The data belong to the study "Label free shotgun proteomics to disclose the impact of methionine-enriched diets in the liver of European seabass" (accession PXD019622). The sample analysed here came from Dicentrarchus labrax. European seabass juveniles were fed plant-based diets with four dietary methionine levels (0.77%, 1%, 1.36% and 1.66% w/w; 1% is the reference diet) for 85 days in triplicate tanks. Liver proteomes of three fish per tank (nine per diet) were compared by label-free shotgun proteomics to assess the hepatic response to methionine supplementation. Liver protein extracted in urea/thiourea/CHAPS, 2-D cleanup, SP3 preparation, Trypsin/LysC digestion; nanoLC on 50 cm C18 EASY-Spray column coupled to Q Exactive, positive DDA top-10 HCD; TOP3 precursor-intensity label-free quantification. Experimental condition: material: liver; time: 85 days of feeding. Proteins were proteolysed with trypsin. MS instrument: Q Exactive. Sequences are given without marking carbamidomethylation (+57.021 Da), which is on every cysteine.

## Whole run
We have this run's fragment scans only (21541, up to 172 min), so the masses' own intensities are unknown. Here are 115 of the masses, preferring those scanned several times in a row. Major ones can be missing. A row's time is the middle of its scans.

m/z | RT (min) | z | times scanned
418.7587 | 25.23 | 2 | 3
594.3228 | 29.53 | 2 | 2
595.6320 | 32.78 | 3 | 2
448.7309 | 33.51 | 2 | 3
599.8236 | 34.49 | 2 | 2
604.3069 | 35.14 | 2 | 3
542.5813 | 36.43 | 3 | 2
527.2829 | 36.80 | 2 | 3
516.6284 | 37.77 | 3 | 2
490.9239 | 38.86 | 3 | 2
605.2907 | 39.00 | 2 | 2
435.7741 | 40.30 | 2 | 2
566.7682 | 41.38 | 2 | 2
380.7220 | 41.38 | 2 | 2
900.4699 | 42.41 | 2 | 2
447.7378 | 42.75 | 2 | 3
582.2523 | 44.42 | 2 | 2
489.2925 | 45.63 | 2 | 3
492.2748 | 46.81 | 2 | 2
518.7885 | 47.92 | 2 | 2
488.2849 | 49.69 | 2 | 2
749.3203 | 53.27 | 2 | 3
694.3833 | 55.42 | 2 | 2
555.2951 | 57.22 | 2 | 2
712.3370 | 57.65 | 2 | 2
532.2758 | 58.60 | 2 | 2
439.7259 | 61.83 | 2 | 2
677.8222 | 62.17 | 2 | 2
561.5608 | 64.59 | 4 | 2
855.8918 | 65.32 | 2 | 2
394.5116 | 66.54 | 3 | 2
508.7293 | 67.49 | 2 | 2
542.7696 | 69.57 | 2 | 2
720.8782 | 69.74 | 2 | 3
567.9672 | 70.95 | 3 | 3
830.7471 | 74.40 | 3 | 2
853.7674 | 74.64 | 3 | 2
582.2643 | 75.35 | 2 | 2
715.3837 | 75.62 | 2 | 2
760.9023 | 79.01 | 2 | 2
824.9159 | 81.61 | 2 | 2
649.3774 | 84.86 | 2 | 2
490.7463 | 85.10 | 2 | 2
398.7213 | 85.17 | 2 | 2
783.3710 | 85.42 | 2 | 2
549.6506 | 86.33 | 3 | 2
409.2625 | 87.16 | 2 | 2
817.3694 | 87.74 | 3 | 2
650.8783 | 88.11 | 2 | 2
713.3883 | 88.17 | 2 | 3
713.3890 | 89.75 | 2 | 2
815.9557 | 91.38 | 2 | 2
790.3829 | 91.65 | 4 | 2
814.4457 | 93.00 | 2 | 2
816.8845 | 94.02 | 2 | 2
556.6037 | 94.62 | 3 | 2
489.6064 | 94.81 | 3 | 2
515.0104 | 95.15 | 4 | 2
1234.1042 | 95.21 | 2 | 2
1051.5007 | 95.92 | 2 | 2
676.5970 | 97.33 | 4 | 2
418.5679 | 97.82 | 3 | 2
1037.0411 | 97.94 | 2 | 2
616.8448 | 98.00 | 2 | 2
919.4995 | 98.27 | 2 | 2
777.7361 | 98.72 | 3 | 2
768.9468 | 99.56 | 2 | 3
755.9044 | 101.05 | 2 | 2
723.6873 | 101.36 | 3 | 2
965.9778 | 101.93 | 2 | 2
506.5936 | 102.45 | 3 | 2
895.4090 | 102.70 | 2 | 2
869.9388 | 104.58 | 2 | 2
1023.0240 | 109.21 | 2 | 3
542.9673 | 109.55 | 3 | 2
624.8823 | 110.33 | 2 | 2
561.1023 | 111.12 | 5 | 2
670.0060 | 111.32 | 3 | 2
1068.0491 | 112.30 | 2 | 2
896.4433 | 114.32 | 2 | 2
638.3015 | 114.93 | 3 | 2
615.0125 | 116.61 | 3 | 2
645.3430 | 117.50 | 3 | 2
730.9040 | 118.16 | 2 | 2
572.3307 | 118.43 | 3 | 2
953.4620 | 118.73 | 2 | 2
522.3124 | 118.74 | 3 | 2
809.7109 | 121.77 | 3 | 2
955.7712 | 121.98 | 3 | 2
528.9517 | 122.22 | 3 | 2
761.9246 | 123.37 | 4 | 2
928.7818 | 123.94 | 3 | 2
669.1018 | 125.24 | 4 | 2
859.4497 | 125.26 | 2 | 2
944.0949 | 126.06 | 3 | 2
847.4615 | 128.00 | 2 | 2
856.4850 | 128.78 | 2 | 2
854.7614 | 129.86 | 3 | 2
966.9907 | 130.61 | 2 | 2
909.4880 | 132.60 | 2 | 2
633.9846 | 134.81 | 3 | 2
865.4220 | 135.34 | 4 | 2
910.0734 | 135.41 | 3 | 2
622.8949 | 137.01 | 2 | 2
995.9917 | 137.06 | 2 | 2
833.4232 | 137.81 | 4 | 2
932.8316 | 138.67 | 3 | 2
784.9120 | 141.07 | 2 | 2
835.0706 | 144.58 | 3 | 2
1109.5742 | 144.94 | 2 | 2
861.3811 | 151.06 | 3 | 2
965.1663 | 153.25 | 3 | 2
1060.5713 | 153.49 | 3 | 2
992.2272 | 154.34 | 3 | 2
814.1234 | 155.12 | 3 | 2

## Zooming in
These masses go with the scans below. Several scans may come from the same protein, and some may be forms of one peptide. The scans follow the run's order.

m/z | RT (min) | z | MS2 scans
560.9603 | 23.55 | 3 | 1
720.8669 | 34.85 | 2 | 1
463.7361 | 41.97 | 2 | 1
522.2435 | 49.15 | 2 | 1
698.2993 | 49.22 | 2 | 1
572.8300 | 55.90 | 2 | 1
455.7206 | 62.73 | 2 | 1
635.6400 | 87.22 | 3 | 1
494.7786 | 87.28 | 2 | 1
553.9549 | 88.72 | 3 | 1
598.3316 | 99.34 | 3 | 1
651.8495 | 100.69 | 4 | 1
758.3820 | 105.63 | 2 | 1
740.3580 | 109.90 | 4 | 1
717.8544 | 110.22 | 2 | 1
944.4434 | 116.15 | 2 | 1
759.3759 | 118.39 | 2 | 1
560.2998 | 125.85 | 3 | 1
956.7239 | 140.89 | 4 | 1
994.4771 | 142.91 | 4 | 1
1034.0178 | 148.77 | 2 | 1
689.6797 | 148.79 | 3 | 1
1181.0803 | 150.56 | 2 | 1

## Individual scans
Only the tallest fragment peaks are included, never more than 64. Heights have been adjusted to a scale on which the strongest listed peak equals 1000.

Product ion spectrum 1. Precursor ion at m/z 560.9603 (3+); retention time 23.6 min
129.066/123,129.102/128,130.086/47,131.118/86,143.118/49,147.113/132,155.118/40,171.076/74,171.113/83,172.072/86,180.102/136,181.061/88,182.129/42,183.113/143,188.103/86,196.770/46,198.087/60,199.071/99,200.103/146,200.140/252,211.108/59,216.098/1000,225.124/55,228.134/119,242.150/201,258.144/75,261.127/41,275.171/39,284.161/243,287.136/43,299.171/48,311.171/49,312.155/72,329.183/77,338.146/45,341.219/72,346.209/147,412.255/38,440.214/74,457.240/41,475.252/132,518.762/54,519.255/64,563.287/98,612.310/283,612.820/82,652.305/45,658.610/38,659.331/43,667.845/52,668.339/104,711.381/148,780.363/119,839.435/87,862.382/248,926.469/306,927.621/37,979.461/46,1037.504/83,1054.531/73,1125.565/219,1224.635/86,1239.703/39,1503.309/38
Proposed peptide: TNIQVAQSQVHEAQK
Est. probability: 0.99
From: Direct IAP-binding protein with low pI (LOC127362696, A0A8C4DRK7)
Interpreted peaks:
| m/z | ion |
|---|---|
| 147.113 | y1 |
| 275.171 | y2 |
| 346.209 | y3 |
| 475.252 | y4 |
| 612.310 | y5 |
| 711.381 | y6 |
| 839.435 | y7 |
| 926.469 | y8 |
| 1054.531 | y9 |
| 1125.565 | y10 |
| 563.287 | y10++ |
| 1224.635 | y11 |
| 612.820 | y11++ |
| 216.098 | b2 |
| 329.183 | b3 |
| 457.240 | b4 |
| 668.339 | b12++ |
| 129.102 | y1-H2O |
| 130.086 | y1-NH3 |
| 258.144 | y2-NH3 |
| 1037.504 | y9-NH3 |
| 518.762 | y9-H2O++ |
| 519.255 | y9-NH3++ |
| 667.845 | y12-H2O++ |
| 198.087 | b2-H2O |
| 199.071 | b2-NH3 |
| 311.171 | b3-H2O |
| 312.155 | b3-NH3 |
| 440.214 | b4-NH3 |
| 659.331 | b12-H2O++ |
| 188.103 | a2 |
| 143.118 | int(VA-CO) |
| 171.113 | int(VA) |
| 200.103 | int(AQ) |
| 200.140 | int(NI-CO) |
| 228.134 | int(NI) |
| 242.150 | int(IQ) |
| 287.136 | int(AQS) |
| 299.171 | int(QVA) |
| 338.146 | int(HEA) |
| 341.219 | int(IQV) |
| 412.255 | int(IQVA) |

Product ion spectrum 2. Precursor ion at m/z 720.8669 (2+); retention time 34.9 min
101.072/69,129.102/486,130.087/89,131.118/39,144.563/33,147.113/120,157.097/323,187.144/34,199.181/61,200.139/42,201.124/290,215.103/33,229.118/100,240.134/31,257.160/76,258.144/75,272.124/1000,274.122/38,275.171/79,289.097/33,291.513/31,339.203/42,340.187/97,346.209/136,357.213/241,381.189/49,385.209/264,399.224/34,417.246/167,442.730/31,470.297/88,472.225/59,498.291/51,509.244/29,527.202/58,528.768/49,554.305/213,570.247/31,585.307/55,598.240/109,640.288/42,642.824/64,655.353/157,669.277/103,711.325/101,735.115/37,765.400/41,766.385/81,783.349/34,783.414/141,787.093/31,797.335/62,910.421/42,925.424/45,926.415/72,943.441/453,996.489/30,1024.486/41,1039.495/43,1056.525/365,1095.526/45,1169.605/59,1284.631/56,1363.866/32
Proposed peptide: GVDILCQTHAAQK
Est. probability: 0.99
From: Bcl-2-like protein 15 (A0A8C4HGK2)
Interpreted peaks:
| m/z | ion |
|---|---|
| 147.113 | y1 |
| 275.171 | y2 |
| 346.209 | y3 |
| 417.246 | y4 |
| 554.305 | y5 |
| 655.353 | y6 |
| 783.414 | y7 |
| 943.441 | y8 |
| 472.225 | y8++ |
| 1056.525 | y9 |
| 528.768 | y9++ |
| 1169.605 | y10 |
| 585.307 | y10++ |
| 1284.631 | y11 |
| 642.824 | y11++ |
| 157.097 | b2 |
| 272.124 | b3 |
| 385.209 | b4 |
| 498.291 | b5 |
| 1024.486 | b9 |
| 1095.526 | b10 |
| 130.087 | y1-NH3 |
| 257.160 | y2-H2O |
| 258.144 | y2-NH3 |
| 765.400 | y7-H2O |
| 766.385 | y7-NH3 |
| 925.424 | y8-H2O |
| 926.415 | y8-NH3 |
| 1039.495 | y9-NH3 |
| 129.102 | a2 |
| 357.213 | a4 |
| 470.297 | a5 |
| 996.489 | a9 |
| 201.124 | int(DI-CO) |
| 215.103 | int(VD) |
| 229.118 | int(DI) |
| 274.122 | int(LC) |
| 289.097 | int(CQ) |
| 381.189 | int(THAA) |
| 527.202 | int(CQTH) |
| 101.072 | imm(Q) |

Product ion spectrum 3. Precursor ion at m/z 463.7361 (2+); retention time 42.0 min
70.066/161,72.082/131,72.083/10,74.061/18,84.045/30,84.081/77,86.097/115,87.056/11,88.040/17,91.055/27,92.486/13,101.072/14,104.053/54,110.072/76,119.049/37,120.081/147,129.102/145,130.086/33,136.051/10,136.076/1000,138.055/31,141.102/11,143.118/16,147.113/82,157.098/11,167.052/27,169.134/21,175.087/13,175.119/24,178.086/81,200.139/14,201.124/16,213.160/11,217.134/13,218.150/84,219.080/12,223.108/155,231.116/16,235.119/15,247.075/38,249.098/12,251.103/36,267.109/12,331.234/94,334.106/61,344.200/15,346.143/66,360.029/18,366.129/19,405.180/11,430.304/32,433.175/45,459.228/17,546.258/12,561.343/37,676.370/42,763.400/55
Proposed peptide: YSDMVLAK
Est. probability: 0.99
From: Reticulon (LOC127350257, A0A8P4G919)
Interpreted peaks:
| m/z | ion |
|---|---|
| 147.113 | y1 |
| 218.150 | y2 |
| 331.234 | y3 |
| 430.304 | y4 |
| 561.343 | y5 |
| 676.370 | y6 |
| 763.400 | y7 |
| 251.103 | b2 |
| 366.129 | b3 |
| 129.102 | y1-H2O |
| 130.086 | y1-NH3 |
| 200.139 | y2-H2O |
| 201.124 | y2-NH3 |
| 223.108 | a2 |
| 213.160 | int(VL) |
| 219.080 | int(DM-CO) |
| 231.116 | int(MV) |
| 247.075 | int(DM) |
| 334.106 | int(SDM) |
| 344.200 | int(MVL) |
| 346.143 | int(DMV) |
| 433.175 | int(SDMV) |
| 459.228 | int(DMVL) |
| 72.082 | imm(V) |
| 84.081 | imm(K-NH3) |
| 86.097 | imm(L/I) |
| 88.040 | imm(D) |
| 104.053 | imm(M) |
| 136.076 | imm(Y) |

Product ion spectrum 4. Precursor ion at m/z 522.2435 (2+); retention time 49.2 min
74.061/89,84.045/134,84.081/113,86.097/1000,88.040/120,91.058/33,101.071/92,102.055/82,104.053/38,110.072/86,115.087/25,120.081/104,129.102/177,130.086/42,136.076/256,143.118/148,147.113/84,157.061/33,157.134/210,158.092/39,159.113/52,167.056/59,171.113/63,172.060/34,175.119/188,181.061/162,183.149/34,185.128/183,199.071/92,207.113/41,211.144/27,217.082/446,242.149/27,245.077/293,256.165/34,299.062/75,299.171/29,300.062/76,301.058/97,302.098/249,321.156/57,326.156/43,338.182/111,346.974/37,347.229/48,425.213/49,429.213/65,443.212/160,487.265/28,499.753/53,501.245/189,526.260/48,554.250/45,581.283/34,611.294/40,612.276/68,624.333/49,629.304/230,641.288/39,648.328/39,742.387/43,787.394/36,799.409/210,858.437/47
Proposed peptide: DEGLQYYR
Est. probability: 0.99
From: Pyruvate dehydrogenase E1 component subunit alpha (pdha1a, A0A8C4E3L1)
Interpreted peaks:
| m/z | ion |
|---|---|
| 175.119 | y1 |
| 338.182 | y2 |
| 501.245 | y3 |
| 629.304 | y4 |
| 742.387 | y5 |
| 799.409 | y6 |
| 245.077 | b2 |
| 302.098 | b3 |
| 158.092 | y1-NH3 |
| 321.156 | y2-NH3 |
| 611.294 | y4-H2O |
| 612.276 | y4-NH3 |
| 88.040 | a1 |
| 217.082 | a2 |
| 143.118 | int(GL-CO) |
| 171.113 | int(GL) |
| 242.149 | int(LQ) |
| 299.171 | int(GLQ) |
| 84.045 | imm(E-H2O) |
| 86.097 | imm(L/I) |
| 101.071 | imm(Q) |
| 102.055 | imm(E) |
| 136.076 | imm(Y) |

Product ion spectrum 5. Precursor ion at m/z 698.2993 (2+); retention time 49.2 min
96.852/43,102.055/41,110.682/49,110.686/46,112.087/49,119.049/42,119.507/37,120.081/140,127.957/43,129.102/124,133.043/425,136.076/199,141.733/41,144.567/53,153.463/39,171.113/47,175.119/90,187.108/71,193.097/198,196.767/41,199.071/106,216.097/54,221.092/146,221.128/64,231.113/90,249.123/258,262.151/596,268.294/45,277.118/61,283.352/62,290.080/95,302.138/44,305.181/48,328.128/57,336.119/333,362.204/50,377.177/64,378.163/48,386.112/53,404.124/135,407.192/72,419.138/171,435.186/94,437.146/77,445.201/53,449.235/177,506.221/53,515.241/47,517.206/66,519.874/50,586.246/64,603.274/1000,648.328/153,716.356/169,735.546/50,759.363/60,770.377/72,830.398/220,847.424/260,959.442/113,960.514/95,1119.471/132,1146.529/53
Proposed peptide: EFCENLPEDSR
Est. probability: 0.99
From: Protein phosphatase 2, regulatory subunit A, beta b (A0A8P4GND2)
Interpreted peaks:
| m/z | ion |
|---|---|
| 175.119 | y1 |
| 262.151 | y2 |
| 377.177 | y3 |
| 506.221 | y4 |
| 603.274 | y5 |
| 302.138 | y5++ |
| 716.356 | y6 |
| 830.398 | y7 |
| 959.442 | y8 |
| 1119.471 | y9 |
| 277.118 | b2 |
| 437.146 | b3 |
| 586.246 | y5-NH3 |
| 407.192 | y7-NH3++ |
| 419.138 | b3-H2O |
| 102.055 | a1 |
| 249.123 | a2 |
| 290.080 | int(CE) |
| 386.112 | int(CEN-H2O) |
| 404.124 | int(CEN) |
| 517.206 | int(CENL) |
| 112.087 | imm(R-NH3) |
| 120.081 | imm(F) |
| 133.043 | imm(C(cam)) |
Likely co-fragmented peptide: GYDVIAQAQSGTGK/2 at m/z 697.85, with b2 221.092, y3 305.181, b3 336.119, y4 362.204, b4 435.186, y5 449.235, y7 648.328, y9 847.424, y10 960.514

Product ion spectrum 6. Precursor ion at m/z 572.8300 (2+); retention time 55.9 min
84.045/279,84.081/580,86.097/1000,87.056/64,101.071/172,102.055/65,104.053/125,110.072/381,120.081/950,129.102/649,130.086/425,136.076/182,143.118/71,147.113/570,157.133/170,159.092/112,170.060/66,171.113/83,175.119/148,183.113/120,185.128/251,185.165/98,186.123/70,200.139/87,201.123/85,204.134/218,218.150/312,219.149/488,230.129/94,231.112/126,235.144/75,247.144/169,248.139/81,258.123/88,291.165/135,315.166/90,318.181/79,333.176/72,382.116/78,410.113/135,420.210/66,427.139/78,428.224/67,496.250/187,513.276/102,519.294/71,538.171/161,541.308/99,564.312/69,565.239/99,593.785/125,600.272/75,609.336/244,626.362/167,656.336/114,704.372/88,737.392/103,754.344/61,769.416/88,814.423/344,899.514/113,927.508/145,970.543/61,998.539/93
Proposed peptide: RDQLLMGLAK
Est. probability: 0.99
From: Crystallin, lambda 1 (cryl1, A0A8C4EZ84)
Interpreted peaks:
| m/z | ion |
|---|---|
| 147.113 | y1 |
| 218.150 | y2 |
| 519.294 | y5 |
| 513.276 | b4 |
| 626.362 | b5 |
| 814.423 | b7 |
| 927.508 | b8 |
| 998.539 | b9 |
| 129.102 | y1-H2O |
| 130.086 | y1-NH3 |
| 200.139 | y2-H2O |
| 201.123 | y2-NH3 |
| 970.543 | y9-H2O |
| 496.250 | b4-NH3 |
| 609.336 | b5-NH3 |
| 899.514 | a8 |
| 564.312 | precursor-NH3++ |
| 84.045 | imm(Q-NH3) |
| 84.081 | imm(K-NH3) |
| 86.097 | imm(L/I) |
| 101.071 | imm(Q) |
| 104.053 | imm(M) |

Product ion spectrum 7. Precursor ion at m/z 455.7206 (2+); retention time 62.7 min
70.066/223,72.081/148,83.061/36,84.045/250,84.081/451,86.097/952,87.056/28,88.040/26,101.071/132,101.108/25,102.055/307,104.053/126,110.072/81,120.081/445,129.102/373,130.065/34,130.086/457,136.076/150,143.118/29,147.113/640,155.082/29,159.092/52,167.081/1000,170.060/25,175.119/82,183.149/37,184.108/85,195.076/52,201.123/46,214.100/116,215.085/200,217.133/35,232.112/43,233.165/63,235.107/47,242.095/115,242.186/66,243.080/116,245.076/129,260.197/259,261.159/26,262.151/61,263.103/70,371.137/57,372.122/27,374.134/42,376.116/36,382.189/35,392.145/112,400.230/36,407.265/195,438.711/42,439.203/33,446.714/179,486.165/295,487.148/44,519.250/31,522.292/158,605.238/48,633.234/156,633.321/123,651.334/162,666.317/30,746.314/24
Proposed peptide: QMEDFLK
Est. probability: 0.99
From: a variant or close relative of Hcy-binding domain-containing protein (A0A8C4NYQ9)
Interpreted peaks:
| m/z | ion |
|---|---|
| 147.113 | y1 |
| 260.197 | y2 |
| 407.265 | y3 |
| 522.292 | y4 |
| 651.334 | y5 |
| 129.102 | y1-H2O |
| 130.086 | y1-NH3 |
| 242.186 | y2-H2O |
| 633.321 | y5-H2O |
| 242.095 | b2-H2O |
| 243.080 | b2-NH3 |
| 371.137 | b3-H2O |
| 372.122 | b3-NH3 |
| 486.165 | b4-H2O |
| 487.148 | b4-NH3 |
| 633.234 | b5-H2O |
| 746.314 | b6-H2O |
| 101.071 | a1 |
| 232.112 | a2 |
| 446.714 | precursor-H2O++ |
| 233.165 | int(FL-CO) |
| 235.107 | int(DF-CO) |
| 245.076 | int(ED) |
| 261.159 | int(FL) |
| 263.103 | int(DF) |
| 374.134 | int(EDF-H2O) |
| 376.116 | int(MED) |
| 392.145 | int(EDF) |
| 84.045 | imm(E-H2O) |
| 84.081 | imm(K-NH3) |
| 86.097 | imm(L/I) |
| 88.040 | imm(D) |
| 101.108 | imm(K) |
| 102.055 | imm(E) |
| 104.053 | imm(M) |
| 120.081 | imm(F) |

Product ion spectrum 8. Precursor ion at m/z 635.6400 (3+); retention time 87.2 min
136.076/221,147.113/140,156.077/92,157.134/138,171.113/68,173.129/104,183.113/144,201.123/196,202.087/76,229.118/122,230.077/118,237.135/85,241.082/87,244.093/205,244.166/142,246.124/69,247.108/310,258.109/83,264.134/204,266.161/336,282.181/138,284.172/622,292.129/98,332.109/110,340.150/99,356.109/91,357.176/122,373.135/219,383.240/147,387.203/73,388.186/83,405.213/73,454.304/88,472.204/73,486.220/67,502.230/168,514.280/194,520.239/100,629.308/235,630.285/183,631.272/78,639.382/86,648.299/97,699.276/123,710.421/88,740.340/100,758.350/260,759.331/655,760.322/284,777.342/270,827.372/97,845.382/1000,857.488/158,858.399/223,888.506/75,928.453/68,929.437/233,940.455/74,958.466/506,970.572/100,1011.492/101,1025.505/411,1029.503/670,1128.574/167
Proposed peptide: QYLDQEVALSEDMVHK
Est. probability: 0.99
From: Reticulon (LOC127350257, A0A8P4G919)
Interpreted peaks:
| m/z | ion |
|---|---|
| 147.113 | y1 |
| 284.172 | y2 |
| 383.240 | y3 |
| 514.280 | y4 |
| 629.308 | y5 |
| 758.350 | y6 |
| 845.382 | y7 |
| 958.466 | y8 |
| 1029.503 | y9 |
| 1128.574 | y10 |
| 292.129 | b2 |
| 405.213 | b3 |
| 520.239 | b4 |
| 648.299 | b5 |
| 777.342 | b6 |
| 266.161 | y2-H2O |
| 740.340 | y6-H2O |
| 827.372 | y7-H2O |
| 940.455 | y8-H2O |
| 1011.492 | y9-H2O |
| 387.203 | b3-H2O |
| 388.186 | b3-NH3 |
| 502.230 | b4-H2O |
| 630.285 | b5-H2O |
| 631.272 | b5-NH3 |
| 759.331 | b6-H2O |
| 760.322 | b6-NH3 |
| 858.399 | b7-H2O |
| 929.437 | b8-H2O |
| 264.134 | a2 |
| 171.113 | int(VA) |
| 173.129 | int(LS-CO) |
| 183.113 | int(LS-H2O) |
| 201.123 | int(LS) |
| 229.118 | int(LD) |
| 237.135 | int(VH) |
| 244.093 | int(DQ) |
| 258.109 | int(QE) |
| 332.109 | int(SED) |
| 357.176 | int(LDQ) |
| 373.135 | int(DQE) |
| 472.204 | int(DQEV) |
| 486.220 | int(LDQE) |
| 136.076 | imm(Y) |

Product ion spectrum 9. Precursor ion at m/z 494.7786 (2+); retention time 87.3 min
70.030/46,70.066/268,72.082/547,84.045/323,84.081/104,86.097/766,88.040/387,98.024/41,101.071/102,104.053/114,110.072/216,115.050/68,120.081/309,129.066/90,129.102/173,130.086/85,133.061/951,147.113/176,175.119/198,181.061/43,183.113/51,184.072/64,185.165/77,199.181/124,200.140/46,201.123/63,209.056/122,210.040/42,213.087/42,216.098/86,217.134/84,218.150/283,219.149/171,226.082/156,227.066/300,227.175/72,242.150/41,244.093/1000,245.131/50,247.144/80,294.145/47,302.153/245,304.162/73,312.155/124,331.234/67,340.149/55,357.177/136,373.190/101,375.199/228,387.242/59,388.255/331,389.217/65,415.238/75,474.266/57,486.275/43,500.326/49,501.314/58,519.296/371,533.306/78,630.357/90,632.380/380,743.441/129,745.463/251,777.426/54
Compared with scan 6, the neutral mass is about 156.10 Da lighter. Recurring here: that scan's y1, y2 and y5. Moved by the same mass: that scan's b4 to 357.177 (b3 here).
Proposed peptide: DQLLMGLAK
Est. probability: 0.99
From: Crystallin, lambda 1 (cryl1, A0A8C4EZ84)
Interpreted peaks:
| m/z | ion |
|---|---|
| 147.113 | y1 |
| 218.150 | y2 |
| 331.234 | y3 |
| 388.255 | y4 |
| 519.296 | y5 |
| 632.380 | y6 |
| 745.463 | y7 |
| 244.093 | b2 |
| 357.177 | b3 |
| 129.102 | y1-H2O |
| 130.086 | y1-NH3 |
| 200.140 | y2-H2O |
| 201.123 | y2-NH3 |
| 226.082 | b2-H2O |
| 227.066 | b2-NH3 |
| 340.149 | b3-NH3 |
| 88.040 | a1 |
| 216.098 | a2 |
| 199.181 | int(LL-CO) |
| 227.175 | int(LL) |
| 242.150 | int(QL) |
| 245.131 | int(LM) |
| 302.153 | int(LMG) |
| 373.190 | int(MGLA) |
| 415.238 | int(LLMG) |
| 486.275 | int(QLLM) |
| 84.045 | imm(Q-NH3) |
| 84.081 | imm(K-NH3) |
| 86.097 | imm(L/I) |
| 101.071 | imm(Q) |
| 104.053 | imm(M) |

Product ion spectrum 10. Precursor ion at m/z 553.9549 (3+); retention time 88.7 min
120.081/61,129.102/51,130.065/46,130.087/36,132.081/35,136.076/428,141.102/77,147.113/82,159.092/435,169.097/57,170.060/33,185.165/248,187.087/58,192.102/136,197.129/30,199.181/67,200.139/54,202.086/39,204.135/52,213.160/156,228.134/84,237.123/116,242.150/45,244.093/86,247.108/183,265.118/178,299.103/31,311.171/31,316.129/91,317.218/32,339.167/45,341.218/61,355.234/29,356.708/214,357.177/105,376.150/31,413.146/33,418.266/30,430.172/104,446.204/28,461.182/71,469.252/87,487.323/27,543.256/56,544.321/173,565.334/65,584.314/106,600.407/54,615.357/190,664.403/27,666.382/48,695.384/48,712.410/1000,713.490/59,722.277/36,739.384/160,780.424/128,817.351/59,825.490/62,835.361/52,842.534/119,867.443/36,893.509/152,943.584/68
Proposed peptide: EYWENLLPASGRPK
Est. probability: 0.90
From: Hcy-binding domain-containing protein (A0A8C4NYQ9)
Interpreted peaks:
| m/z | ion |
|---|---|
| 147.113 | y1 |
| 544.321 | y5 |
| 615.357 | y6 |
| 712.410 | y7 |
| 356.708 | y7++ |
| 825.490 | y8 |
| 722.277 | b5 |
| 835.361 | b6 |
| 129.102 | y1-H2O |
| 130.087 | y1-NH3 |
| 695.384 | y7-NH3 |
| 461.182 | b3-H2O |
| 817.351 | b6-H2O |
| 265.118 | a2 |
| 141.102 | int(PA-CO) |
| 169.097 | int(PA) |
| 200.139 | int(NL-CO) |
| 228.134 | int(NL) |
| 244.093 | int(EN) |
| 316.129 | int(WE) |
| 339.167 | int(ENL-H2O) |
| 341.218 | int(NLL) |
| 357.177 | int(ENL) |
| 430.172 | int(WEN) |
| 469.252 | int(PASGR) |
| 543.256 | int(WENL) |
| 136.076 | imm(Y) |
| 159.092 | imm(W) |

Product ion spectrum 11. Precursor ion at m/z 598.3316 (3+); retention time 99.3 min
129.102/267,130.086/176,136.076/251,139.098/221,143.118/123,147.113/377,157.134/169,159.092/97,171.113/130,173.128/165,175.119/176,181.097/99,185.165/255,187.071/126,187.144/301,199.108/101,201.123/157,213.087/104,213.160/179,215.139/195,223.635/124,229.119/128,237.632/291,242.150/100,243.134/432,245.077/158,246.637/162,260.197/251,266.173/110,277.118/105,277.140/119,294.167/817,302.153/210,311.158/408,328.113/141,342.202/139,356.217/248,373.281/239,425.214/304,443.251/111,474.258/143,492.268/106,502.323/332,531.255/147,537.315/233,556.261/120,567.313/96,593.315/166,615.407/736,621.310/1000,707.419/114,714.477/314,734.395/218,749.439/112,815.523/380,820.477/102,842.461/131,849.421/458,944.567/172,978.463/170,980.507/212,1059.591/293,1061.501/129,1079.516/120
Proposed peptide: no reliable match

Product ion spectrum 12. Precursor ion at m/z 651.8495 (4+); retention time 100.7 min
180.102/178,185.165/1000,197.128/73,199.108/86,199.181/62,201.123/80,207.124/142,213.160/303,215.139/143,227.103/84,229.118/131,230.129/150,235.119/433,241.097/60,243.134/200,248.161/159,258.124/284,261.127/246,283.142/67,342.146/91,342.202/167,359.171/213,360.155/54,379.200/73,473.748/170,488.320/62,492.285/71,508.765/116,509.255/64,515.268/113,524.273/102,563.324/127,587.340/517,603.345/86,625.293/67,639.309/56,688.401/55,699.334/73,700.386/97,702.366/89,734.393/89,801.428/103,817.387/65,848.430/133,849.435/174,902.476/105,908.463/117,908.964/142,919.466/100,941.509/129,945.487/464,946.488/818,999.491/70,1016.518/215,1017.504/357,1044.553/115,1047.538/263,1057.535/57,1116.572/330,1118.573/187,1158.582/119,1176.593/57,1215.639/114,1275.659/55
Proposed peptide: LVELVPHPETATTVVDTTHALMTK as its M+1 isotope
Est. probability: 0.99
From: Crystallin, lambda 1 (cryl1, A0A8C4EZ84)
Interpreted peaks:
| m/z | ion |
|---|---|
| 248.161 | y2 |
| 379.200 | y3 |
| 492.285 | y4 |
| 563.324 | y5 |
| 700.386 | y6 |
| 801.428 | y7 |
| 902.476 | y8 |
| 1017.504 | y9 |
| 509.255 | y9++ |
| 1116.572 | y10 |
| 1215.639 | y11 |
| 908.463 | y17++ |
| 213.160 | b2 |
| 342.202 | b3 |
| 999.491 | y9-H2O |
| 1016.518 | y19-H2O++ |
| 1047.538 | b20-H2O++ |
| 185.165 | a2 |
| 908.964 | y17++ 13C |

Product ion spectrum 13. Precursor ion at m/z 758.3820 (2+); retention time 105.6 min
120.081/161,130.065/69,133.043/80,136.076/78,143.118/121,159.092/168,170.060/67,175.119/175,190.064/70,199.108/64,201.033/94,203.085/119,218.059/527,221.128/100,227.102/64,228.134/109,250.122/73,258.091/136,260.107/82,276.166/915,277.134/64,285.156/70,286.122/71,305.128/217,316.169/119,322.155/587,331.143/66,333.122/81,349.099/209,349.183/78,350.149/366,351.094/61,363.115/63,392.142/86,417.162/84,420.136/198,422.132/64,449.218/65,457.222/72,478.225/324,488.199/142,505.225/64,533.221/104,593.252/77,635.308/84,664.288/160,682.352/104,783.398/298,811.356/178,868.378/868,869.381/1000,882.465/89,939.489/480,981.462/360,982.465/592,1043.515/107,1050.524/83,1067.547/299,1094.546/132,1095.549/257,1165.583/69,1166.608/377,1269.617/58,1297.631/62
Proposed peptide: WYVQGVTSFVSSR
Est. probability: 0.99
From: Peptidase S1 domain-containing protein (LOC127349998, A0A8C4EMQ3)
Interpreted peaks:
| m/z | ion |
|---|---|
| 175.119 | y1 |
| 349.183 | y3 |
| 682.352 | y6 |
| 783.398 | y7 |
| 882.465 | y8 |
| 939.489 | y9 |
| 1067.547 | y10 |
| 1166.608 | y11 |
| 350.149 | b2 |
| 449.218 | b3 |
| 322.155 | a2 |
| 285.156 | int(VQG) |
| 120.081 | imm(F) |
| 136.076 | imm(Y) |
| 159.092 | imm(W) |

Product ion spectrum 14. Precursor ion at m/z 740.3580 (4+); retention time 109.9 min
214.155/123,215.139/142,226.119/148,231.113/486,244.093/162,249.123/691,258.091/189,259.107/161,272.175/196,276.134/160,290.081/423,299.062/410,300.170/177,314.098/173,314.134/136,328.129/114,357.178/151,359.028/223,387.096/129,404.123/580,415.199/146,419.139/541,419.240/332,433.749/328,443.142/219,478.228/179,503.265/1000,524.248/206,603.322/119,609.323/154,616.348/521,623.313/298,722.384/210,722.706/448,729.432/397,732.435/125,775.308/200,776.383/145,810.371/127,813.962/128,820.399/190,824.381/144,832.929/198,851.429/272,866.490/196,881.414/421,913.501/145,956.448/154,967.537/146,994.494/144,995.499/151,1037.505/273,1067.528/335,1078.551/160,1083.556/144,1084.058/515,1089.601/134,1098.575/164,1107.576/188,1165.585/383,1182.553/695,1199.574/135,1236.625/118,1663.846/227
Proposed peptide: EFCENLPEDSREQIIMTHILPCVK
Est. probability: 0.90
From: Protein phosphatase 2, regulatory subunit A, beta b (A0A8P4GND2)
Interpreted peaks:
| m/z | ion |
|---|---|
| 503.265 | y4 |
| 616.348 | y5 |
| 729.432 | y6 |
| 866.490 | y7 |
| 433.749 | y7++ |
| 967.537 | y8 |
| 1098.575 | y9 |
| 1083.556 | y18++ |
| 722.706 | y18+++ |
| 259.107 | b2-H2O |
| 419.139 | b3-H2O |
| 775.308 | b6-H2O |
| 249.123 | a2 |
| 357.178 | int(ENL) |
| 404.123 | int(CEN) |

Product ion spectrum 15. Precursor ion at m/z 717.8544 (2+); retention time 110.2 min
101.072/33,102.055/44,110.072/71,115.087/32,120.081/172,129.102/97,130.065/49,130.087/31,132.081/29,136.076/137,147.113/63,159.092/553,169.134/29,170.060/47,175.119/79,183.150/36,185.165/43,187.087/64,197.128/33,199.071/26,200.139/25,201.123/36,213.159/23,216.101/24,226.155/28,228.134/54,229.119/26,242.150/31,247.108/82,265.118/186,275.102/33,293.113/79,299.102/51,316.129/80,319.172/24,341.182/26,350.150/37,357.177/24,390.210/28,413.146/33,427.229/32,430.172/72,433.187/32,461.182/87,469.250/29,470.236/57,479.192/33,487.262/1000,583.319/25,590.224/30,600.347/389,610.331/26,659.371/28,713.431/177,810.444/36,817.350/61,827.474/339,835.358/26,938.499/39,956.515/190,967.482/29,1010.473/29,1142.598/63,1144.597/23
Compared with scan 10, this peptide measures about 225.15 Da lighter. The peaks in common include scan 10's b6. Shifted by that mass: that scan's y5 to 319.172 (y3 here), y6 to 390.210 (y4 here), y7 to 487.262 (y5 here), y8 to 600.347 (y6 here).
Proposed peptide: EYWENLLPASGR
Est. probability: 0.99
From: Hcy-binding domain-containing protein (A0A8C4NYQ9)
Interpreted peaks:
| m/z | ion |
|---|---|
| 175.119 | y1 |
| 319.172 | y3 |
| 390.210 | y4 |
| 487.262 | y5 |
| 600.347 | y6 |
| 713.431 | y7 |
| 827.474 | y8 |
| 956.515 | y9 |
| 1142.598 | y10 |
| 293.113 | b2 |
| 479.192 | b3 |
| 835.358 | b6 |
| 469.250 | y5-H2O |
| 470.236 | y5-NH3 |
| 583.319 | y6-NH3 |
| 810.444 | y8-NH3 |
| 938.499 | y9-H2O |
| 275.102 | b2-H2O |
| 461.182 | b3-H2O |
| 590.224 | b4-H2O |
| 817.350 | b6-H2O |
| 102.055 | a1 |
| 265.118 | a2 |
| 200.139 | int(NL-CO) |
| 228.134 | int(NL) |
| 316.129 | int(WE) |
| 350.150 | int(YW) |
| 357.177 | int(ENL) |
| 430.172 | int(WEN) |
| 136.076 | imm(Y) |
| 159.092 | imm(W) |

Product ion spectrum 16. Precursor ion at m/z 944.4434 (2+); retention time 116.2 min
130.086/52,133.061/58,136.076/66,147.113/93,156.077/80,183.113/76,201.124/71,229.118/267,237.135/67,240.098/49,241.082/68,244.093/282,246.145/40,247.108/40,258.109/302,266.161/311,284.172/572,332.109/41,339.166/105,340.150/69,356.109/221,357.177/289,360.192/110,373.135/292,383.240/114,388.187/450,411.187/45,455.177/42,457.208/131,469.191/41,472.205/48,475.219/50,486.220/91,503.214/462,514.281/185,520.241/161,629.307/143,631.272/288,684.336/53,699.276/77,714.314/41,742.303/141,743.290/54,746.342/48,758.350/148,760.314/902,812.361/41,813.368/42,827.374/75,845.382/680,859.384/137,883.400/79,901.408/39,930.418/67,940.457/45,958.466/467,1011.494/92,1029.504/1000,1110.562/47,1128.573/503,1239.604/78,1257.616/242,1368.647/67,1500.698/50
Relative to scan 8, the neutral mass is about 17.03 Da lighter. Shared peaks include that scan's y3, y4, y5, y6, y7, y8, y9 and y10. Moved by the same mass: scan 8's b3 to 388.187, b4 to 503.214, b5 to 631.272, b6 to 760.314.
Proposed peptide: [-17.0265]-QYLDQEVALSEDMVHK
Est. probability: 0.99
From: Reticulon (LOC127350257, A0A8P4G919)
Interpreted peaks:
| m/z | ion |
|---|---|
| 147.113 | y1 |
| 284.172 | y2 |
| 383.240 | y3 |
| 514.281 | y4 |
| 629.307 | y5 |
| 758.350 | y6 |
| 845.382 | y7 |
| 958.466 | y8 |
| 1029.504 | y9 |
| 1128.573 | y10 |
| 1257.616 | y11 |
| 1500.698 | y13 |
| 388.187 | b3 |
| 503.214 | b4 |
| 631.272 | b5 |
| 760.314 | b6 |
| 859.384 | b7 |
| 930.418 | b8 |
| 130.086 | y1-NH3 |
| 266.161 | y2-H2O |
| 827.374 | y7-H2O |
| 940.457 | y8-H2O |
| 1011.494 | y9-H2O |
| 1110.562 | y10-H2O |
| 1239.604 | y11-H2O |
| 1368.647 | y12-NH3 |
| 684.336 | y12-H2O++ |
| 742.303 | b6-H2O |
| 743.290 | b6-NH3 |
| 247.108 | a2 |
| 360.192 | a3 |
| 475.219 | a4 |
| 183.113 | int(LS-H2O) |
| 201.124 | int(LS) |
| 229.118 | int(LD) |
| 237.135 | int(VH) |
| 240.098 | int(QE-H2O) |
| 244.093 | int(DQ) |
| 258.109 | int(QE) |
| 332.109 | int(SED) |
| 357.177 | int(LDQ) |
| 373.135 | int(DQE) |
| 472.205 | int(DQEV) |
| 486.220 | int(LDQE) |
| 520.241 | int(YLDQ) |
| 136.076 | imm(Y) |

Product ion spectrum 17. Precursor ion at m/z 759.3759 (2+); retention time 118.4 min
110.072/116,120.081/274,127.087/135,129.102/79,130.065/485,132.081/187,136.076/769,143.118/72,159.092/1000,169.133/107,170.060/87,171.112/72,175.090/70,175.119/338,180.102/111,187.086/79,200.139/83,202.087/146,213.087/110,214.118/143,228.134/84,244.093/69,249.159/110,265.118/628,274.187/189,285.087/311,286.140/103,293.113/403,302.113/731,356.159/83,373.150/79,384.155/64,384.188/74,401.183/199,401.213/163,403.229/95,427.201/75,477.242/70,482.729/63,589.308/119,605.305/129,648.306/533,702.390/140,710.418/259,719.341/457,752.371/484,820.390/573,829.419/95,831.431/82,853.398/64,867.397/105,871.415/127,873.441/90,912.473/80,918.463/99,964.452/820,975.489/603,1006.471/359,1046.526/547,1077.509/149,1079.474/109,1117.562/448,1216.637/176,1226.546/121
Proposed peptide: WDVAAGSELWEVR
Est. probability: 0.99
From: Eukaryotic translation initiation factor 2A (eif2a, A0A8C4GH77)
Interpreted peaks:
| m/z | ion |
|---|---|
| 175.119 | y1 |
| 274.187 | y2 |
| 403.229 | y3 |
| 589.308 | y4 |
| 702.390 | y5 |
| 831.431 | y6 |
| 918.463 | y7 |
| 975.489 | y8 |
| 1046.526 | y9 |
| 1117.562 | y10 |
| 1216.637 | y11 |
| 302.113 | b2 |
| 401.183 | b3 |
| 1226.546 | b11-H2O |
| 286.140 | int(DVA) |
| 159.092 | imm(W) |

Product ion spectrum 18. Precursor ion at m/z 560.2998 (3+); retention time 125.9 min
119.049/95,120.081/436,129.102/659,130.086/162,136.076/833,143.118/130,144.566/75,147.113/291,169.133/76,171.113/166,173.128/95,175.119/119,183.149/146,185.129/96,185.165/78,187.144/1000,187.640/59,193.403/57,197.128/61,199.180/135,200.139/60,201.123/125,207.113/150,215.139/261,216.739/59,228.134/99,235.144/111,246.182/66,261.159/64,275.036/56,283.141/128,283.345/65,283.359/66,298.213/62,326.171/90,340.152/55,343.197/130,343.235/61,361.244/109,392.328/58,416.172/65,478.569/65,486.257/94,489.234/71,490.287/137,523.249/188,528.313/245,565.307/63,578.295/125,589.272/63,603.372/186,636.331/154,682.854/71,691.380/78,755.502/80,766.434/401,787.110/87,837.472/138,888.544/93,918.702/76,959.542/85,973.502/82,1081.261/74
Proposed peptide: LGLSDINEAYIETLK
Est. probability: 0.99
From: Cysteine protease (A0A8P4KLA3)
Interpreted peaks:
| m/z | ion |
|---|---|
| 147.113 | y1 |
| 361.244 | y3 |
| 490.287 | y4 |
| 603.372 | y5 |
| 766.434 | y6 |
| 837.472 | y7 |
| 171.113 | b2 |
| 486.257 | b5 |
| 129.102 | y1-H2O |
| 130.086 | y1-NH3 |
| 343.235 | y3-H2O |
| 143.118 | a2 |
| 136.076 | imm(Y) |

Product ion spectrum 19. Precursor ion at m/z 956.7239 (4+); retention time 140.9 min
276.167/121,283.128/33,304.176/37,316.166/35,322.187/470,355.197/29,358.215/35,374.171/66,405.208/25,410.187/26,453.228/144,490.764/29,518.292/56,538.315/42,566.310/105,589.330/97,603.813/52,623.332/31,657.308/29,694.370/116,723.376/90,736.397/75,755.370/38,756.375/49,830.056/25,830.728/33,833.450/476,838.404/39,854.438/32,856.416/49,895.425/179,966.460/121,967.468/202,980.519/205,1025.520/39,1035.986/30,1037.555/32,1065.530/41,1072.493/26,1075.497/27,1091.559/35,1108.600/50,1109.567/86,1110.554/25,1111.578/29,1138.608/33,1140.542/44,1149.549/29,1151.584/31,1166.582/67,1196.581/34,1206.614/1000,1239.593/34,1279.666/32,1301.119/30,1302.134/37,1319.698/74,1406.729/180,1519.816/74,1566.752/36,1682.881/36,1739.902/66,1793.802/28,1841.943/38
Proposed peptide: AHLMIQPLGFHTPECNHTGYLSLPEFPFALETR
Est. probability: 0.99
From: a variant or close relative of Hcy-binding domain-containing protein (A0A8C4NYQ9)
Interpreted peaks:
| m/z | ion |
|---|---|
| 276.167 | y2 |
| 405.208 | y3 |
| 518.292 | y4 |
| 589.330 | y5 |
| 736.397 | y6 |
| 833.450 | y7 |
| 980.519 | y8 |
| 490.764 | y8++ |
| 1109.567 | y9 |
| 1206.614 | y10 |
| 603.813 | y10++ |
| 1319.698 | y11 |
| 1406.729 | y12 |
| 1519.816 | y13 |
| 1682.881 | y14 |
| 1739.902 | y15 |
| 1239.593 | y21++ |
| 322.187 | b3 |
| 453.228 | b4 |
| 566.310 | b5 |
| 694.370 | b6 |
| 1108.600 | b10 |
| 623.332 | b11++ |
| 304.176 | b3-H2O |
| 1301.119 | b23-NH3++ |
| 538.315 | a5 |
| 316.166 | int(PFA) |
| 358.215 | int(LMI) |
| 374.171 | int(PEF) |

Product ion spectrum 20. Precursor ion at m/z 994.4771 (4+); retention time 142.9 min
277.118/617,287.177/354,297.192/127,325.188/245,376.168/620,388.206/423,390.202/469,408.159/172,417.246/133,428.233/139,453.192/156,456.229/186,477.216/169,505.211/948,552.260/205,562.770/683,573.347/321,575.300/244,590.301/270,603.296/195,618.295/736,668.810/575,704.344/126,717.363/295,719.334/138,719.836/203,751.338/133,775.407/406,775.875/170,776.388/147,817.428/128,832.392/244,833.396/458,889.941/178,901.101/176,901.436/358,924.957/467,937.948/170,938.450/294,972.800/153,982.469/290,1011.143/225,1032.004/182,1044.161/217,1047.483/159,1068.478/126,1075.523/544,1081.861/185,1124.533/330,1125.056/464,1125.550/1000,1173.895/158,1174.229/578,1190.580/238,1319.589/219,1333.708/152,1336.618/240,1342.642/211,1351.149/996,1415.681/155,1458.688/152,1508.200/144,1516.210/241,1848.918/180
Proposed peptide: GGLPMFELVDSQPSHMVSVDALNLTPDFSDSDRLER
Est. probability: 0.99
From: Cysteine protease (A0A8P4KLA3)
Interpreted peaks:
| m/z | ion |
|---|---|
| 417.246 | y3 |
| 573.347 | y4 |
| 287.177 | y4++ |
| 775.407 | y6 |
| 388.206 | y6++ |
| 1124.533 | y9 |
| 562.770 | y9++ |
| 1336.618 | y11 |
| 668.810 | y11++ |
| 719.334 | y12++ |
| 775.875 | y13++ |
| 1848.918 | y16 |
| 924.957 | y16++ |
| 982.469 | y17++ |
| 1032.004 | y18++ |
| 1075.523 | y19++ |
| 1125.056 | y20++ |
| 1190.580 | y21++ |
| 1351.149 | y24++ |
| 901.101 | y24+++ |
| 972.800 | y26+++ |
| 1516.210 | y27++ |
| 1011.143 | y27+++ |
| 1044.161 | y28+++ |
| 1081.861 | y29+++ |
| 1173.895 | y31+++ |
| 325.188 | b4 |
| 456.229 | b5 |
| 603.296 | b6 |
| 1458.688 | b14 |
| 1319.589 | y11-NH3 |
| 1342.642 | y24-NH3++ |
| 297.192 | a4 |
| 428.233 | a5 |
| 575.300 | a6 |
| 277.118 | int(FE) |
| 376.168 | int(PMF) |
| 390.202 | int(FEL) |
| 408.159 | int(MFE) |
| 453.192 | int(PSHM) |
| 505.211 | int(PMFE) |
| 552.260 | int(PSHMV) |
| 618.295 | int(PMFEL) |
| 717.363 | int(PMFELV) |
| 719.836 | y12++ 13C |
| 901.436 | y24+++ 13C |
| 1125.550 | y20++ 13C |
| 1174.229 | y31+++ 13C |

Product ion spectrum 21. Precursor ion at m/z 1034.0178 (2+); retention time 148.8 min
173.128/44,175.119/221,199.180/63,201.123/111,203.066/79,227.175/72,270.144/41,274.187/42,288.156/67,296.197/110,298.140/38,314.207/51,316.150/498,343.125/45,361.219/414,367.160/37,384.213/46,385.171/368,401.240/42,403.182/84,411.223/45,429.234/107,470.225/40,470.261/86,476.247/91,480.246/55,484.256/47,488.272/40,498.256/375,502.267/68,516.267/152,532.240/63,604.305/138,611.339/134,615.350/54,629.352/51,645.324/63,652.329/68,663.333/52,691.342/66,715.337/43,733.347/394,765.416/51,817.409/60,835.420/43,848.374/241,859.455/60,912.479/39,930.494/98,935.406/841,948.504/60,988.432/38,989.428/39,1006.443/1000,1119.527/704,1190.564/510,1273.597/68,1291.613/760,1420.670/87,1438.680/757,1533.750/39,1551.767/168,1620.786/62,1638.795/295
Proposed peptide: SDIISLFTALASDEQDSVR
Est. probability: 0.99
From: Protein phosphatase 2, regulatory subunit A, beta b (A0A8P4GND2)
Interpreted peaks:
| m/z | ion |
|---|---|
| 175.119 | y1 |
| 274.187 | y2 |
| 361.219 | y3 |
| 476.247 | y4 |
| 604.305 | y5 |
| 733.347 | y6 |
| 848.374 | y7 |
| 935.406 | y8 |
| 1006.443 | y9 |
| 1119.527 | y10 |
| 1190.564 | y11 |
| 1291.613 | y12 |
| 1438.680 | y13 |
| 1551.767 | y14 |
| 1638.795 | y15 |
| 203.066 | b2 |
| 316.150 | b3 |
| 429.234 | b4 |
| 516.267 | b5 |
| 629.352 | b6 |
| 948.504 | b9 |
| 715.337 | y6-H2O |
| 988.432 | y9-H2O |
| 1273.597 | y12-H2O |
| 1420.670 | y13-H2O |
| 1533.750 | y14-H2O |
| 1620.786 | y15-H2O |
| 298.140 | b3-H2O |
| 411.223 | b4-H2O |
| 498.256 | b5-H2O |
| 611.339 | b6-H2O |
| 859.455 | b8-H2O |
| 930.494 | b9-H2O |
| 288.156 | a3 |
| 401.240 | a4 |
| 488.272 | a5 |
| 173.128 | int(IS-CO) |
| 199.180 | int(II-CO) |
| 201.123 | int(IS) |
| 227.175 | int(II) |
| 296.197 | int(IIS-H2O) |
| 314.207 | int(IIS) |
| 989.428 | y9-H2O 13C |

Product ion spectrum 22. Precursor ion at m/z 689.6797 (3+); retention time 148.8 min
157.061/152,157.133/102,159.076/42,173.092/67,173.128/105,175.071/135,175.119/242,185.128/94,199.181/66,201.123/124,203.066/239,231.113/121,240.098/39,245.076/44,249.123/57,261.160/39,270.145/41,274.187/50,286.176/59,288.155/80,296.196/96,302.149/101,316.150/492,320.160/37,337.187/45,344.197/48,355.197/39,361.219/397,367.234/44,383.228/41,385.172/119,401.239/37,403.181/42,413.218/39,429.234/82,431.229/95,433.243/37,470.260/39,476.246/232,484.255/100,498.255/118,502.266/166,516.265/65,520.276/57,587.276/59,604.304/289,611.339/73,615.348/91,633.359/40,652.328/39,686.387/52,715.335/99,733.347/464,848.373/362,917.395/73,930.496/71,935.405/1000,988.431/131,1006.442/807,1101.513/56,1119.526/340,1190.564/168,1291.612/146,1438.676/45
Same neutral mass as scan 21, in a different charge state and at about the same time. Recurring here: scan 21's y6, y7, y8, y9, y10, y11, y12 and y13.
Proposed peptide: SDIISLFTALASDEQDSVR
Est. probability: 0.99
From: Protein phosphatase 2, regulatory subunit A, beta b (A0A8P4GND2)
Interpreted peaks:
| m/z | ion |
|---|---|
| 175.119 | y1 |
| 274.187 | y2 |
| 361.219 | y3 |
| 476.246 | y4 |
| 604.304 | y5 |
| 733.347 | y6 |
| 848.373 | y7 |
| 935.405 | y8 |
| 1006.442 | y9 |
| 1119.526 | y10 |
| 1190.564 | y11 |
| 1291.612 | y12 |
| 1438.676 | y13 |
| 203.066 | b2 |
| 316.150 | b3 |
| 429.234 | b4 |
| 516.265 | b5 |
| 587.276 | y5-NH3 |
| 715.335 | y6-H2O |
| 917.395 | y8-H2O |
| 988.431 | y9-H2O |
| 1101.513 | y10-H2O |
| 498.255 | b5-H2O |
| 611.339 | b6-H2O |
| 930.496 | b9-H2O |
| 175.071 | a2 |
| 288.155 | a3 |
| 401.239 | a4 |
| 157.133 | int(AL-CO) |
| 159.076 | int(AS) |
| 173.092 | int(TA) |
| 173.128 | int(IS-CO) |
| 185.128 | int(AL) |
| 201.123 | int(IS) |
| 231.113 | int(FT-H2O) |
| 245.076 | int(DE) |
| 249.123 | int(FT) |
| 261.160 | int(LF) |
| 286.176 | int(TAL) |
| 302.149 | int(FTA-H2O) |
| 320.160 | int(FTA) |
| 433.243 | int(LFTA) |

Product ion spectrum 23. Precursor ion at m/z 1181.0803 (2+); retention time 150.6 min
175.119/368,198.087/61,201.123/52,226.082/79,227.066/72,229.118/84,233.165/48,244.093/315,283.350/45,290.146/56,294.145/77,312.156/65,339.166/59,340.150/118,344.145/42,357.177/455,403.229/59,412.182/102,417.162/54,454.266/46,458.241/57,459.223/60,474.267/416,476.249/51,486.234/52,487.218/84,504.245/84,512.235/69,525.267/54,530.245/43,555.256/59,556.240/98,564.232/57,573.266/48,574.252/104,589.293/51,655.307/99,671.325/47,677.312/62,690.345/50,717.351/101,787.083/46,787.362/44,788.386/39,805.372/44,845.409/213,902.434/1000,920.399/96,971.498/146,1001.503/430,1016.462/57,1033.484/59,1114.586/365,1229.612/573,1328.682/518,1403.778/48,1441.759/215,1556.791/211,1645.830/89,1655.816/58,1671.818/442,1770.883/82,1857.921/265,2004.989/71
Proposed peptide: QDLFSVDDIVDLVGGAQDALDR
Est. probability: 0.99
From: Reticulon (LOC127350257, A0A8P4G919)
Interpreted peaks:
| m/z | ion |
|---|---|
| 175.119 | y1 |
| 290.146 | y2 |
| 403.229 | y3 |
| 474.267 | y4 |
| 589.293 | y5 |
| 717.351 | y6 |
| 788.386 | y7 |
| 845.409 | y8 |
| 902.434 | y9 |
| 1001.503 | y10 |
| 1114.586 | y11 |
| 1229.612 | y12 |
| 1328.682 | y13 |
| 1441.759 | y14 |
| 1556.791 | y15 |
| 1671.818 | y16 |
| 1770.883 | y17 |
| 1857.921 | y18 |
| 2004.989 | y19 |
| 244.093 | b2 |
| 357.177 | b3 |
| 504.245 | b4 |
| 690.345 | b6 |
| 805.372 | b7 |
| 920.399 | b8 |
| 1033.484 | b9 |
| 226.082 | b2-H2O |
| 227.066 | b2-NH3 |
| 339.166 | b3-H2O |
| 340.150 | b3-NH3 |
| 486.234 | b4-H2O |
| 487.218 | b4-NH3 |
| 573.266 | b5-H2O |
| 574.252 | b5-NH3 |
| 787.362 | b7-H2O |
| 1016.462 | b9-NH3 |
| 476.249 | a4 |
| 201.123 | int(DL-CO) |
| 229.118 | int(DL) |
| 344.145 | int(DDI) |
| 417.162 | int(SVDD) |

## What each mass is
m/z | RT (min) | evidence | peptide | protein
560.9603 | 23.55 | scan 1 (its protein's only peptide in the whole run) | TNIQVAQSQVHEAQK | Direct IAP-binding protein with low pI (A0A8C4DRK7) (rests on one peptide)
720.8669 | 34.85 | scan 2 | GVDILCQTHAAQK | Bcl-2-like protein 15 (A0A8C4HGK2)
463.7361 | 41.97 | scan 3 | YSDMVLAK | Reticulon (A0A8P4G919)
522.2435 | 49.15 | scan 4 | DEGLQYYR | pdha1a
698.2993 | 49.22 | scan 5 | EFCENLPEDSR | Protein phosphatase 2, regulatory subunit A, beta b (A0A8P4GND2)
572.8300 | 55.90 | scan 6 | RDQLLMGLAK | cryl1
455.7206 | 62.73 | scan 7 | QMEDFLK | a variant or close relative of Hcy-binding domain-containing protein (A0A8C4NYQ9)
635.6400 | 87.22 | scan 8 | QYLDQEVALSEDMVHK | Reticulon (A0A8P4G919)
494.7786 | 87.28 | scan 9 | DQLLMGLAK | cryl1
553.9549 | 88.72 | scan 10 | EYWENLLPASGRPK | Hcy-binding domain-containing protein (A0A8C4NYQ9)
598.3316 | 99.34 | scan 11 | unassigned | -
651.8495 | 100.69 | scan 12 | LVELVPHPETATTVVDTTHALMTK as its M+1 isotope | cryl1
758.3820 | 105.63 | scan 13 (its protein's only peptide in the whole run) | WYVQGVTSFVSSR | Peptidase S1 domain-containing protein (A0A8C4EMQ3) (rests on one peptide)
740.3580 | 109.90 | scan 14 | EFCENLPEDSREQIIMTHILPCVK | Protein phosphatase 2, regulatory subunit A, beta b (A0A8P4GND2)
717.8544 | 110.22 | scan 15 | EYWENLLPASGR | Hcy-binding domain-containing protein (A0A8C4NYQ9)
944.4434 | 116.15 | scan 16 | [-17.0265]-QYLDQEVALSEDMVHK | Reticulon (A0A8P4G919)
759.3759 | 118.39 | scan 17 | WDVAAGSELWEVR | eif2a
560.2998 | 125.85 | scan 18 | LGLSDINEAYIETLK | Cysteine protease (A0A8P4KLA3)
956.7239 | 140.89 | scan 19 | AHLMIQPLGFHTPECNHTGYLSLPEFPFALETR | a variant or close relative of Hcy-binding domain-containing protein (A0A8C4NYQ9)
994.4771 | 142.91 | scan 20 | GGLPMFELVDSQPSHMVSVDALNLTPDFSDSDRLER | Cysteine protease (A0A8P4KLA3)
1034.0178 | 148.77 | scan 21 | SDIISLFTALASDEQDSVR | Protein phosphatase 2, regulatory subunit A, beta b (A0A8P4GND2)
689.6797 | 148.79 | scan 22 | SDIISLFTALASDEQDSVR | Protein phosphatase 2, regulatory subunit A, beta b (A0A8P4GND2)
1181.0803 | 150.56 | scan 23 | QDLFSVDDIVDLVGGAQDALDR | Reticulon (A0A8P4G919)

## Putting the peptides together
- Scans 3, 8, 16 and 23: 3 peptides of Reticulon (LOC127350257, A0A8P4G919). These scans cover residues 38-59 and 923-946 of its 1040 residues.
- Scans 5, 14, 21 and 22: 3 peptides of Protein phosphatase 2, regulatory subunit A, beta b (A0A8P4GND2). These scans cover residues 259-277 and 364-387 of its 645 residues.
- Scans 6, 9 and 12: 3 peptides of Crystallin, lambda 1 (cryl1, A0A8C4EZ84). These scans cover residues 155-178 and 303-312 of its 317 residues.
- Scans 7, 10, 15 and 19: 4 peptides of Hcy-binding domain-containing protein (A0A8C4NYQ9) or of its close relatives.
- Scans 18 and 20: 2 peptides of Cysteine protease (A0A8P4KLA3). These scans cover residues 248-262 and 362-397 of its 411 residues.